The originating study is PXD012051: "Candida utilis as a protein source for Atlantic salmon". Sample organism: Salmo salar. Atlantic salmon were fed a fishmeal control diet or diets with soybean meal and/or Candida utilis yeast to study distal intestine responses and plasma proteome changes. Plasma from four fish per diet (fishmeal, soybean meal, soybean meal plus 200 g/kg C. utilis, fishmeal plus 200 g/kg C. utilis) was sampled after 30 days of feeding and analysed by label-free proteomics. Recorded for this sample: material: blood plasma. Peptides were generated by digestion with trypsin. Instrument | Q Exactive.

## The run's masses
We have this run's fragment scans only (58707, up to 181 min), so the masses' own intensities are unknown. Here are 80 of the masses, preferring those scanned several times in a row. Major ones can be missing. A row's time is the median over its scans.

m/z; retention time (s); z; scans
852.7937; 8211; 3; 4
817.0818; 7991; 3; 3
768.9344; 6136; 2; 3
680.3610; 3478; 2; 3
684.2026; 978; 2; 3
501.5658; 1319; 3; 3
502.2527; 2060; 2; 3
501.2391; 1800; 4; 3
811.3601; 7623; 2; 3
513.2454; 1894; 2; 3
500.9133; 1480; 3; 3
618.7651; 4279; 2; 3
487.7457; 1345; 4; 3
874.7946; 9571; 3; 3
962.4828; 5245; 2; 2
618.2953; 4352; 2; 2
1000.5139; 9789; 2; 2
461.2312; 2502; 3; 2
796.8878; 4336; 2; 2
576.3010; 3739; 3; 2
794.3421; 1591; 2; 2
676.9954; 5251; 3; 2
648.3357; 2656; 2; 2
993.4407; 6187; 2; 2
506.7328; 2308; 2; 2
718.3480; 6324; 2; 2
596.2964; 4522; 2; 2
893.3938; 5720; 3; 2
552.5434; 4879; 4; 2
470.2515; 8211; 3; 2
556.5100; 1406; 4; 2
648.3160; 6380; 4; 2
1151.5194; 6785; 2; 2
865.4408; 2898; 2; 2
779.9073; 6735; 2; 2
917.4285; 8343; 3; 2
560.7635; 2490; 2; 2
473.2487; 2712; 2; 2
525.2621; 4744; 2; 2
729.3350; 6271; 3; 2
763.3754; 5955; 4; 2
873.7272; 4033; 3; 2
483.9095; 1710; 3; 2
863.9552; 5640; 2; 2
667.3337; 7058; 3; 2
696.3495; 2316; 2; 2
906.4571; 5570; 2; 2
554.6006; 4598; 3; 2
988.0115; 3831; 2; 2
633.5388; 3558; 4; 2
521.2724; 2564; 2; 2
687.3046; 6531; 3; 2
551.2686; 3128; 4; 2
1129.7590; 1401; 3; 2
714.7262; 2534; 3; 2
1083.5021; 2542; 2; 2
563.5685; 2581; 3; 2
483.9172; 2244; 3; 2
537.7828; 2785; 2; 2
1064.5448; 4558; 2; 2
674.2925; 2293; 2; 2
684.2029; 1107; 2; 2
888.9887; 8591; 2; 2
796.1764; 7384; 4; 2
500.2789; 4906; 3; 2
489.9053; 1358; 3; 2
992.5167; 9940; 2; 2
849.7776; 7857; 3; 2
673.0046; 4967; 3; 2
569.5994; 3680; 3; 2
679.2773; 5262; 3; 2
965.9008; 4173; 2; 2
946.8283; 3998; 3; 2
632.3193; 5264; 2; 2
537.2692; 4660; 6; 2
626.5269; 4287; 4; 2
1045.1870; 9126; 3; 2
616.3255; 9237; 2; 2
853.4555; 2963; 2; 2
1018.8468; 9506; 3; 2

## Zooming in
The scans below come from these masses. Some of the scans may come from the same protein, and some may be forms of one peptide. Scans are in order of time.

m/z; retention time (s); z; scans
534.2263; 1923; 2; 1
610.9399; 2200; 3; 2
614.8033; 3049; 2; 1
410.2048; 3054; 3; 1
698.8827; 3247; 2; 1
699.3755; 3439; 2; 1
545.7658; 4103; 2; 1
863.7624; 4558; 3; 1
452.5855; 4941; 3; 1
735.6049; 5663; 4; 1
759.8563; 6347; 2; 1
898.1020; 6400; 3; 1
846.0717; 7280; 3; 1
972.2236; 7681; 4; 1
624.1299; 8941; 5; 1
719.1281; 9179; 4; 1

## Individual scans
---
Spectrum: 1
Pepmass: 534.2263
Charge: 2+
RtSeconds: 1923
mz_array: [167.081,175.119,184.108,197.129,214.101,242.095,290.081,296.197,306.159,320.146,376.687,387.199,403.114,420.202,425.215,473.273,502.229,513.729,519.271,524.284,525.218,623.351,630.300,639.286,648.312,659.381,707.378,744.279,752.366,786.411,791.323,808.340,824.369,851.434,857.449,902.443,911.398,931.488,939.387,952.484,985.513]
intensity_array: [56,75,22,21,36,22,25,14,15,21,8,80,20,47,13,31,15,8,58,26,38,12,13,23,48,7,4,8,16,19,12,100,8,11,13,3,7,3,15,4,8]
Fragment assignments: 175.119 y1; 306.159 y2; 420.202 y3; 519.271 y4; 648.312 y5; 808.340 y6; 939.387 y7; 630.300 y5-18; 791.323 y6-17; 242.095 b2-18; 403.114 b3-17; 744.279 b6-18; 525.218 precursor-18^2+; 290.081 int(C[Carbamidomethyl]E)
Candidate: QMC[Carbamidomethyl]EVNMR [high]
Probably co-isolated: GKEYHQAYVVSYR (3+), giving 425.215 y3; 524.284 y4; 623.351 y5; 786.411 y6; 857.449 y7; 985.513 y8

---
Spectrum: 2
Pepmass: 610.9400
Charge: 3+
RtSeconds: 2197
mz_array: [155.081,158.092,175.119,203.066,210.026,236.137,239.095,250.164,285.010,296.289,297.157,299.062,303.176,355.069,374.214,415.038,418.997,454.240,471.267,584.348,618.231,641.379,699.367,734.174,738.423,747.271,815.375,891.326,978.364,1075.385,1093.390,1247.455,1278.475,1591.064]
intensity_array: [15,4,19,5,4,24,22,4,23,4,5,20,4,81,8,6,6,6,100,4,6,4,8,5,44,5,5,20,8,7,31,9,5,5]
Fragment assignments: 175.119 y1; 303.176 y3; 374.214 y4; 471.267 y5; 236.137 y5^2+; 584.348 y6; 641.379 y7; 738.423 y8; 203.066 b2; 978.364 b9; 1093.390 b10; 1247.455 b12; 158.092 y1-17; 454.240 y5-17; 1075.385 b10-18; 155.081 int(PG); 297.157 int(PAGA)
Candidate: DSGSEDRC[Carbamidomethyl]ADPGIPAGAR [high]

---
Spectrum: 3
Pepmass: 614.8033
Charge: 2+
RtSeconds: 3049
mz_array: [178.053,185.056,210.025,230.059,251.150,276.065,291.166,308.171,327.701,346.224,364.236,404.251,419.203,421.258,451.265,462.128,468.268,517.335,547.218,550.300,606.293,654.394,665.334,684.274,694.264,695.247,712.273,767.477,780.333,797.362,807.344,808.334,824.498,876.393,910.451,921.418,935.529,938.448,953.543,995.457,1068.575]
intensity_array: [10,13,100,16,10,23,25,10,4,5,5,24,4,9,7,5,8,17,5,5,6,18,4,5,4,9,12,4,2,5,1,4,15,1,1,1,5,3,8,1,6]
Fragment assignments: 291.166 y3; 404.251 y4; 517.335 y5; 654.394 y6; 327.701 y6^2+; 767.477 y7; 824.498 y8; 953.543 y9; 1068.575 y10; 276.065 b2; 462.128 b4; 712.273 b6; 938.448 b8; 995.457 b9; 935.529 y9-18; 468.268 y9-18^2+; 694.264 b6-18; 807.344 b7-18; 684.274 a6; 910.451 a8; 606.293 precursor-17^2+; 251.150 int(LH); 308.171 int(GLH); 364.236 int(LHL); 421.258 int(GLHL)
Candidate: C[Carbamidomethyl]DEGLHLLGSK [high]

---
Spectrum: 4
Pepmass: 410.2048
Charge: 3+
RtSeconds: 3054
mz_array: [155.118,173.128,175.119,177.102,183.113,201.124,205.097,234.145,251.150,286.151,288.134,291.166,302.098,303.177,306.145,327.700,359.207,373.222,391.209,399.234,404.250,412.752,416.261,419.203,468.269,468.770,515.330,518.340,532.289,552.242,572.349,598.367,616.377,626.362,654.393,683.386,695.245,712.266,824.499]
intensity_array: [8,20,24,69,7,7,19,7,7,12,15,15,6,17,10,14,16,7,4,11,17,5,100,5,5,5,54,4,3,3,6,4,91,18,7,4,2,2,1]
Same neutral mass as scan 3, at another charge and at about the same time. Recurring here: that scan's b6, y3, y4, y6, y6^2+ and y8.
Fragment assignments: 234.145 y2; 291.166 y3; 404.250 y4; 654.393 y6; 327.700 y6^2+; 824.499 y8; 412.752 y8^2+; 712.266 b6; 468.269 y9-18^2+; 468.770 y9-18^2+ isotope
Candidate: C[Carbamidomethyl]DEGLHLLGSK [fairly high]
Probably co-isolated: GFTVLQR (2+), giving 175.119 y1; 205.097 b2; 303.177 y2; 306.145 b3; 416.261 y3; 515.330 y4; 616.377 y5

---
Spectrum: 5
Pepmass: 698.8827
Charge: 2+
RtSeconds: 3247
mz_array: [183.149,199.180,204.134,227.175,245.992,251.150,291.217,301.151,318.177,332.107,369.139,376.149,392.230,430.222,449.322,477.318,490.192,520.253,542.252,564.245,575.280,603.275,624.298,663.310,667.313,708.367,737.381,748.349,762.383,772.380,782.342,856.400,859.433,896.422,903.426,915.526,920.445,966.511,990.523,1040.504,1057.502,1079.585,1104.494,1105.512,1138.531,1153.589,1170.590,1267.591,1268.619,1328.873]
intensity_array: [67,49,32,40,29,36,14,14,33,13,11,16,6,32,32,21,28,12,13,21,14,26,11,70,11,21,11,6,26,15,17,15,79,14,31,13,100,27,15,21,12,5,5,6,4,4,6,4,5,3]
Fragment assignments: 204.134 y2; 318.177 y3; 708.367 y6; 920.445 y8; 1057.502 y9; 1170.590 y10; 227.175 b2; 477.318 b4; 966.511 b8; 1079.585 b9; 301.151 y3-17; 903.426 y8-17; 520.253 y9-18^2+; 199.180 a2; 449.322 a4; 376.149 int(PDY); 490.192 int(PDYN); 603.275 int(PDYNI)
Candidate: IILHPDYNINGK [high]

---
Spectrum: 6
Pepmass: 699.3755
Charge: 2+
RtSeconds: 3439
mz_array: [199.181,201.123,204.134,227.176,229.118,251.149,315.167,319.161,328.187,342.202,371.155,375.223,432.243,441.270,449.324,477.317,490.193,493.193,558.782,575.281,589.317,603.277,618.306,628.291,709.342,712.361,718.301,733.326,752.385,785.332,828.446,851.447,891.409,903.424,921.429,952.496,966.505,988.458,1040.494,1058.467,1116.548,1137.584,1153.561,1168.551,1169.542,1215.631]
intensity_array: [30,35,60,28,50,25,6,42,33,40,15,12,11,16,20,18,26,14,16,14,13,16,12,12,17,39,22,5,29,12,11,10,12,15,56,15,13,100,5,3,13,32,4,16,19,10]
Against scan 5, the neutral mass is about 0.99 Da heavier. Shared peaks include that scan's b2, b4, b8 and y2. Shifted by that mass: that scan's y3 to 319.161, y6 to 709.342, y8 to 921.429.
Fragment assignments: 204.134 y2; 319.161 y3; 432.243 y4; 709.342 y6; 921.429 y8; 227.176 b2; 477.317 b4; 966.505 b8; 903.424 y8-18; 1153.561 y10-18; 199.181 a2; 449.324 a4; 490.193 int(PDYN); 603.277 int(PDYNI); 718.301 int(PDYNIN[Deamidated])
Candidate: IILHPDYNIN[Deamidated]GK [high]

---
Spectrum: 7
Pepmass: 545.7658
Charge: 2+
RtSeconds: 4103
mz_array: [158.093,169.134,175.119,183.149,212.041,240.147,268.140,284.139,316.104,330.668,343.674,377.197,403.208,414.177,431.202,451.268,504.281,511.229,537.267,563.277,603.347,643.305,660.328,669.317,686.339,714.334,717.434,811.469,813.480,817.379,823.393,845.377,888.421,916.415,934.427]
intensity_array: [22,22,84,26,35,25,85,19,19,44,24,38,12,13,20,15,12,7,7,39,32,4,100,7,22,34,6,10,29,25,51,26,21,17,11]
Fragment assignments: 175.119 y1; 377.197 y3; 563.277 y4; 660.328 y5; 330.668 y5^2+; 823.393 y6; 268.140 b2; 431.202 b3; 714.334 b5; 845.377 b6; 916.415 b7; 158.093 y1-17; 643.305 y5-17; 414.177 b3-17; 511.229 b4-17; 240.147 a2; 403.208 a3; 686.339 a5; 817.379 a6; 888.421 a7; 284.139 int(PW)
Candidate: [Gln->pyro-Glu]-QRYPWMAR [high]

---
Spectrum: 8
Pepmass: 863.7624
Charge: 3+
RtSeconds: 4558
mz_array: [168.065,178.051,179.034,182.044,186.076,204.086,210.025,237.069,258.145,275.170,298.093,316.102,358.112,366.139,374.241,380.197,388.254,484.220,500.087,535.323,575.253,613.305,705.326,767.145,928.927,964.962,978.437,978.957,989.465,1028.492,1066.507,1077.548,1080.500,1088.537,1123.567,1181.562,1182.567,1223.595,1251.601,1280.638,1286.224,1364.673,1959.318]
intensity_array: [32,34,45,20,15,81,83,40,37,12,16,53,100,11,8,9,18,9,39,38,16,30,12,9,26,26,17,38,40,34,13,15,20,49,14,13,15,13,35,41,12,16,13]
Fragment assignments: 275.170 y2; 388.254 y3; 535.323 y4; 1251.601 y11; 1364.673 y12; 1080.500 y20^2+; 1181.562 y22^2+; 705.326 b6; 989.465 b10; 1088.537 b11; 613.305 b12^2+; 928.927 b18^2+; 978.437 b19^2+; 258.145 y2-17
Candidate: KVTTC[Carbamidomethyl]DGAGVVHLEC[Carbamidomethyl]GDGVVFLQK [high]

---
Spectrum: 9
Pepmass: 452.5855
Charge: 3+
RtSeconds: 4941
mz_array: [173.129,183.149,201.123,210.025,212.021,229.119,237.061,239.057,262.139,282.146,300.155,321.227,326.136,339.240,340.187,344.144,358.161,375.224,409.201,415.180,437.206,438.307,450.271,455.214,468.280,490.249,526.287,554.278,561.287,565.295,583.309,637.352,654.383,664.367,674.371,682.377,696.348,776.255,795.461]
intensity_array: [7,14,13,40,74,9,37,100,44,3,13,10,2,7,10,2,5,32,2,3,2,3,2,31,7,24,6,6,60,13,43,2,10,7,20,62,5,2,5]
Fragment assignments: 262.139 y2; 375.224 y3; 490.249 y4; 561.287 y5; 674.371 y6; 339.240 b3; 468.280 b4; 583.309 b5; 682.377 b6; 795.461 b7; 321.227 b3-18; 450.271 b4-18; 565.295 b5-18; 664.367 b6-18; 654.383 a6; 201.123 int(DL-28); 229.119 int(DL); 300.155 int(LAD); 326.136 int(EDV-18); 340.187 int(PLE); 344.144 int(EDV); 358.161 int(LED); 415.180 int(ADLD); 455.214 int(PLED); 554.278 int(PLEDV)
Candidate: KPLEDVLADLDK [high]

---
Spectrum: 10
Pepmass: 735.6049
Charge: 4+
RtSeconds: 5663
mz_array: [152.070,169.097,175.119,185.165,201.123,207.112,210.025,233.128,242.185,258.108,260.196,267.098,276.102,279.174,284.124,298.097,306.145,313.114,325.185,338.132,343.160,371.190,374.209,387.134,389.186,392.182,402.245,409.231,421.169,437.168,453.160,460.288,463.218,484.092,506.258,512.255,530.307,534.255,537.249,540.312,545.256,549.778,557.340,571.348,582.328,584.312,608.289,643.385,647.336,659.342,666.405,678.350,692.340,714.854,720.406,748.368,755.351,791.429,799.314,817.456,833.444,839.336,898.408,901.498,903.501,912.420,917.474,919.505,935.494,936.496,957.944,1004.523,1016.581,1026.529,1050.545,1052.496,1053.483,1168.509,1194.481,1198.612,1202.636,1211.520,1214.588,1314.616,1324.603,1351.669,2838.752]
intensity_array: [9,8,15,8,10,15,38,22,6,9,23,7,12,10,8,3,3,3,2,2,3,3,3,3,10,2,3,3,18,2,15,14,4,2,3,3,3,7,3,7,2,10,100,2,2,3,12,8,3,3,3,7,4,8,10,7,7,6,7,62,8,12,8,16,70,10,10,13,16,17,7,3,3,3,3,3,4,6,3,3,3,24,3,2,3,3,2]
Fragment assignments: 175.119 y1; 460.288 y4; 557.340 y5; 279.174 y5^2+; 720.406 y6; 817.456 y7; 409.231 y7^2+; 242.185 b2; 678.350 b6; 791.429 b7; 1351.669 b11; 540.312 y5-17; 284.124 int(PEG); 374.209 int(IM[Oxidation]I); 387.134 int(C[Carbamidomethyl]PE); 437.168 int(EYGS); 463.218 int(LEYG)
Candidate: KLEYGSIM[Oxidation]IYHC[Carbamidomethyl]PEGYYPYPALTR picked at isotope +2 [medium]; KLEYGSIMIYH[Oxidation]C[Carbamidomethyl]PEGYYPYPALTR picked at isotope +2 [very low]; KLEYGSIMIYHC[Carbamidomethyl]P[Oxidation]EGYYPYPALTR picked at isotope +2 [very low]

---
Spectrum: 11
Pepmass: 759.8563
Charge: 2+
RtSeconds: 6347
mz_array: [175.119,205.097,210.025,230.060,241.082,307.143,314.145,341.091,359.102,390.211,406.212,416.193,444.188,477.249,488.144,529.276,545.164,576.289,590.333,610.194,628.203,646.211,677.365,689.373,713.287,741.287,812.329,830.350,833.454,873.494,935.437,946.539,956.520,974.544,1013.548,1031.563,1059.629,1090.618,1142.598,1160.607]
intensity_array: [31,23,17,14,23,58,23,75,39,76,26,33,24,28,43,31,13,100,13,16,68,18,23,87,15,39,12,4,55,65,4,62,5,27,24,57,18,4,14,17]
Fragment assignments: 175.119 y1; 390.211 y3; 576.289 y4; 689.373 y5; 873.494 y7; 974.544 y8; 1031.563 y9; 1160.607 y10; 359.102 b3; 488.144 b4; 545.164 b5; 646.211 b6; 1013.548 y9-18; 1142.598 y10-18; 230.060 b2-18; 341.091 b3-18; 628.203 b6-18; 741.287 b7-18; 812.329 b8-18; 241.082 int(Q[Ammonia-loss]E)
Candidate: C[Carbamidomethyl]SQ[Ammonia-loss]EGTLALWSQR [medium]

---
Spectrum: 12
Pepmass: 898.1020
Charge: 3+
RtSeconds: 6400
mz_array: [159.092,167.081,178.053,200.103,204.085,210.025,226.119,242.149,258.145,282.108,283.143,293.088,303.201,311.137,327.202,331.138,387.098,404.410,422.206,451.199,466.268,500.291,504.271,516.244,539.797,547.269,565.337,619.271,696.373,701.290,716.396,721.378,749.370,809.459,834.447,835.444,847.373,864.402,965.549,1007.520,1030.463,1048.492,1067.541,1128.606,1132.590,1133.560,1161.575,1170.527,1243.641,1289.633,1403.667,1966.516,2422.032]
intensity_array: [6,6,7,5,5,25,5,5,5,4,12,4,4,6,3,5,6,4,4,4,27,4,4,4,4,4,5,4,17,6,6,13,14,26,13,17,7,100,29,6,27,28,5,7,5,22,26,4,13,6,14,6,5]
Fragment assignments: 303.201 y3; 466.268 y4; 565.337 y5; 696.373 y6; 809.459 y7; 965.549 y9; 1128.606 y10; 1243.641 y11; 1403.667 y12; 749.370 b6; 864.402 b7; 1048.492 b9; 1161.575 b10; 1289.633 b11; 500.291 b4-18; 847.373 b7-17; 1030.463 b9-18; 516.244 b9-17^2+; 721.378 a6; 242.149 int(LQ); 451.199 int(MVYG); 701.290 int(PSLQC[Carbamidomethyl]D)
Candidate: RFLTC[Carbamidomethyl]ADPSLQC[Carbamidomethyl]DYGVIMVYGVK [high]

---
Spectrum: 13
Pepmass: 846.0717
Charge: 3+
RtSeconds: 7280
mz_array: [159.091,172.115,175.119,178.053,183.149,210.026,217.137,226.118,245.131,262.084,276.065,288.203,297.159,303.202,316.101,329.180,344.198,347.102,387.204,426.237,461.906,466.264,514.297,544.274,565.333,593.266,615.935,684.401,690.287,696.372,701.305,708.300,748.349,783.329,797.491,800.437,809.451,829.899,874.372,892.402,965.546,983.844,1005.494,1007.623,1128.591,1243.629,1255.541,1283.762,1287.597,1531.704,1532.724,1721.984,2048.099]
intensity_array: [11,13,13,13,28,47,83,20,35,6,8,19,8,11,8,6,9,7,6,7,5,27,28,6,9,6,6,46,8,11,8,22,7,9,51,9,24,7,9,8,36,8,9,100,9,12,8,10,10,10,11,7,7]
Compared with scan 12, this peptide measures about 156.09 Da lighter. Recurring here: that scan's y3, y4, y5, y6, y7, y9, y10 and y11. Moved by the same mass: that scan's b6 to 593.266 (b5 here), b7 to 708.300 (b6 here), b9 to 892.402 (b8 here).
Fragment assignments: 303.202 y3; 466.264 y4; 565.333 y5; 696.372 y6; 809.451 y7; 965.546 y9; 1128.591 y10; 1243.629 y11; 1531.704 y13; 593.266 b5; 708.300 b6; 892.402 b8; 344.198 b3-18; 690.287 b6-18; 874.372 b8-18; 329.180 int(SLQ); 347.102 int(C[Carbamidomethyl]AD)
Candidate: FLTC[Carbamidomethyl]ADPSLQC[Carbamidomethyl]DYGVIMVYGVK [high]

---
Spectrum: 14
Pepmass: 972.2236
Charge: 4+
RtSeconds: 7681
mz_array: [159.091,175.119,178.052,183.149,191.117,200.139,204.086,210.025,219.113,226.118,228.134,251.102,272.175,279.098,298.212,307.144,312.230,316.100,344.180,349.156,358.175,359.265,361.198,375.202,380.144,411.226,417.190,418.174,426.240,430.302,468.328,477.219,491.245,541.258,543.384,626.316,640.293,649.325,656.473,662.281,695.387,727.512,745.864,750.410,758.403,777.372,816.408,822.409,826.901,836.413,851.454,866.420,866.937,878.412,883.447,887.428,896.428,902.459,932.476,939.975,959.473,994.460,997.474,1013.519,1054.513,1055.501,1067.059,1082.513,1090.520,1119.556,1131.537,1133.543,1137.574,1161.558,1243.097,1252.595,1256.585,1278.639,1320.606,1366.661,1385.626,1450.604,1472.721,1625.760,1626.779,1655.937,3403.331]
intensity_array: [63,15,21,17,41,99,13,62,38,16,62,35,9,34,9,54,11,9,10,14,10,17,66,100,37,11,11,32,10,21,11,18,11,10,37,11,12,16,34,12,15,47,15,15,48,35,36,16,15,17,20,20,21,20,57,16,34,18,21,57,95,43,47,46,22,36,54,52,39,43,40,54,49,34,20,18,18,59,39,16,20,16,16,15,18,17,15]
Fragment assignments: 758.403 y7; 902.459 y9; 959.473 y10; 1090.520 y11; 777.372 b12^2+; 826.901 b13^2+; 883.447 b14^2+; 939.975 b15^2+; 1013.519 b16^2+; 1137.574 b18^2+; 200.139 y2-18; 994.460 y19-18^2+; 626.316 b5-18; 887.428 b7-17; 541.258 int(PENTV)
Candidate: LRNEMLFM[Oxidation]EVHHVLIFFTDGAYNMGGSPENTVAK picked at isotope +2 [low]; LRNEM[Oxidation]LFMEVHHVLIFFTDGAYNMGGSPENTVAK picked at isotope +2 [very low]

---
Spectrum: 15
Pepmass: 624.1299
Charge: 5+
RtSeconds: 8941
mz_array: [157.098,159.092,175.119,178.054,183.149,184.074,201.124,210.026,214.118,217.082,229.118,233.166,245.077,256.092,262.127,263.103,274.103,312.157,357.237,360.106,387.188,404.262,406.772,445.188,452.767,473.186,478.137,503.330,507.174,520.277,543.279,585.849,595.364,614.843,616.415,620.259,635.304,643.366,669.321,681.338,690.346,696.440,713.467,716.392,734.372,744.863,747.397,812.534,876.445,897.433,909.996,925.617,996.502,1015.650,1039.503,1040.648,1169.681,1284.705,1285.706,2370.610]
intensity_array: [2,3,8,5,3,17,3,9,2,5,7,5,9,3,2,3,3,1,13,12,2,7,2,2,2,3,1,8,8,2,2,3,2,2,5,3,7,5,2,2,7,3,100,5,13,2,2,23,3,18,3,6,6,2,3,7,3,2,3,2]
Fragment assignments: 175.119 y1; 404.262 y3; 503.330 y4; 616.415 y5; 713.467 y6; 357.237 y6^2+; 812.534 y7; 406.772 y7^2+; 925.617 y8; 1040.648 y9; 1169.681 y10; 1284.705 y11; 716.392 y12^2+; 520.277 b4; 635.304 b5; 734.372 b6; 897.433 b7; 996.502 b8; 696.440 y6-17; 157.098 int(GV); 201.124 int(VT); 214.118 int(GVG); 217.082 int(SE); 229.118 int(LD); 245.077 int(DE); 256.092 int(GSE-18); 263.103 int(FD); 274.103 int(GSE); 360.106 int(DED); 387.188 int(GSEI); 473.186 int(DEDI); 507.174 int(FDED); 1285.706 y11 isotope
Candidate: DKYLDVYVFGVGSEIFDEDIVPLVTKR [high]

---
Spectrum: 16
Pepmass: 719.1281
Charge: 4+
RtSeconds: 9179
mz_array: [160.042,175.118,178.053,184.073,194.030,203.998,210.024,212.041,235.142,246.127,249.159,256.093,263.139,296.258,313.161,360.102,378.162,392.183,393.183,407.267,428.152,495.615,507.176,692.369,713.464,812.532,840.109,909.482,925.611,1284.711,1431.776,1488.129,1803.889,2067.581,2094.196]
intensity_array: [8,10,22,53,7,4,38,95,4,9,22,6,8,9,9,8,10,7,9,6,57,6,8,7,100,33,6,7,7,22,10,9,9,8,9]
Relative to scan 15, this peptide measures about 243.13 Da lighter. Recurring here: that scan's y1, y6, y7, y8 and y11. Moved by the same mass: that scan's b5 to 392.183 (b3 here).
Fragment assignments: 175.118 y1; 713.464 y6; 812.532 y7; 925.611 y8; 1284.711 y11; 1431.776 y12; 909.482 y16^2+; 392.183 b3; 249.159 a2; 360.102 int(DED); 378.162 int(DVY)
Candidate: YLDVYVFGVGSEIFDEDIVPLVTKR [fairly high]

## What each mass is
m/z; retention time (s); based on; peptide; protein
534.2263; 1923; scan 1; QMC[Carbamidomethyl]EVNMR; L-rhamnose-binding lectin CSL1 isoform X1 (A0A1S3SC33)
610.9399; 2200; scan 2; DSGSEDRC[Carbamidomethyl]ADPGIPAGAR; C3/C5 convertase (A0A1S3L2E5)
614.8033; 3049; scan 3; C[Carbamidomethyl]DEGLHLLGSK; C3/C5 convertase (A0A1S3L2E5)
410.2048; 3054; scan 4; C[Carbamidomethyl]DEGLHLLGSK; C3/C5 convertase (A0A1S3L2E5)
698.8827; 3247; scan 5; IILHPDYNINGK; C3/C5 convertase (A0A1S3L2E5)
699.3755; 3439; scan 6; IILHPDYNIN[Deamidated]GK; C3/C5 convertase (A0A1S3L2E5)
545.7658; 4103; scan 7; [Gln->pyro-Glu]-QRYPWMAR; C3/C5 convertase (A0A1S3L2E5)
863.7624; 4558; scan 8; KVTTC[Carbamidomethyl]DGAGVVHLEC[Carbamidomethyl]GDGVVFLQK; L-rhamnose-binding lectin CSL1 isoform X1 (A0A1S3SC33)
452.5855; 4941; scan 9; KPLEDVLADLDK; C3/C5 convertase (A0A1S3L2E5)
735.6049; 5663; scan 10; KLEYGSIM[Oxidation]IYHC[Carbamidomethyl]PEGYYPYPALTR picked at isotope +2 (site uncertain); C3/C5 convertase (A0A1S3L2E5)
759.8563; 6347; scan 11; C[Carbamidomethyl]SQ[Ammonia-loss]EGTLALWSQR (uncertain); L-rhamnose-binding lectin CSL1 isoform X1 (A0A1S3SC33), if the peptide is right
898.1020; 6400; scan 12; RFLTC[Carbamidomethyl]ADPSLQC[Carbamidomethyl]DYGVIMVYGVK; L-rhamnose-binding lectin CSL1 isoform X1 (A0A1S3SC33)
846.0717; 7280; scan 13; FLTC[Carbamidomethyl]ADPSLQC[Carbamidomethyl]DYGVIMVYGVK; L-rhamnose-binding lectin CSL1 isoform X1 (A0A1S3SC33)
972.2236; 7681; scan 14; LRNEMLFM[Oxidation]EVHHVLIFFTDGAYNMGGSPENTVAK picked at isotope +2 (site uncertain); C3/C5 convertase (A0A1S3L2E5)
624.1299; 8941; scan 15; DKYLDVYVFGVGSEIFDEDIVPLVTKR; C3/C5 convertase (A0A1S3L2E5)
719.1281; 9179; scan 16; YLDVYVFGVGSEIFDEDIVPLVTKR; C3/C5 convertase (A0A1S3L2E5)

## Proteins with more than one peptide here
- Scans 1, 8, 12 and 13: 4 peptides of L-rhamnose-binding lectin CSL1 isoform X1 (LOC106608489, A0A1S3SC33). These scans cover residues 41-63, 131-154 and 196-203 of its 325 residues. Scan 11 may belong here too.
- Scans 2, 3, 4, 5, 6, 7, 9, 10, 14, 15 and 16: 9 peptides of C3/C5 convertase (LOC106563698, A0A1S3L2E5). These scans cover residues 47-70, 153-170, 186-196, 325-336, 365-398, 412-438, 486-493 and 548-559 of its 773 residues.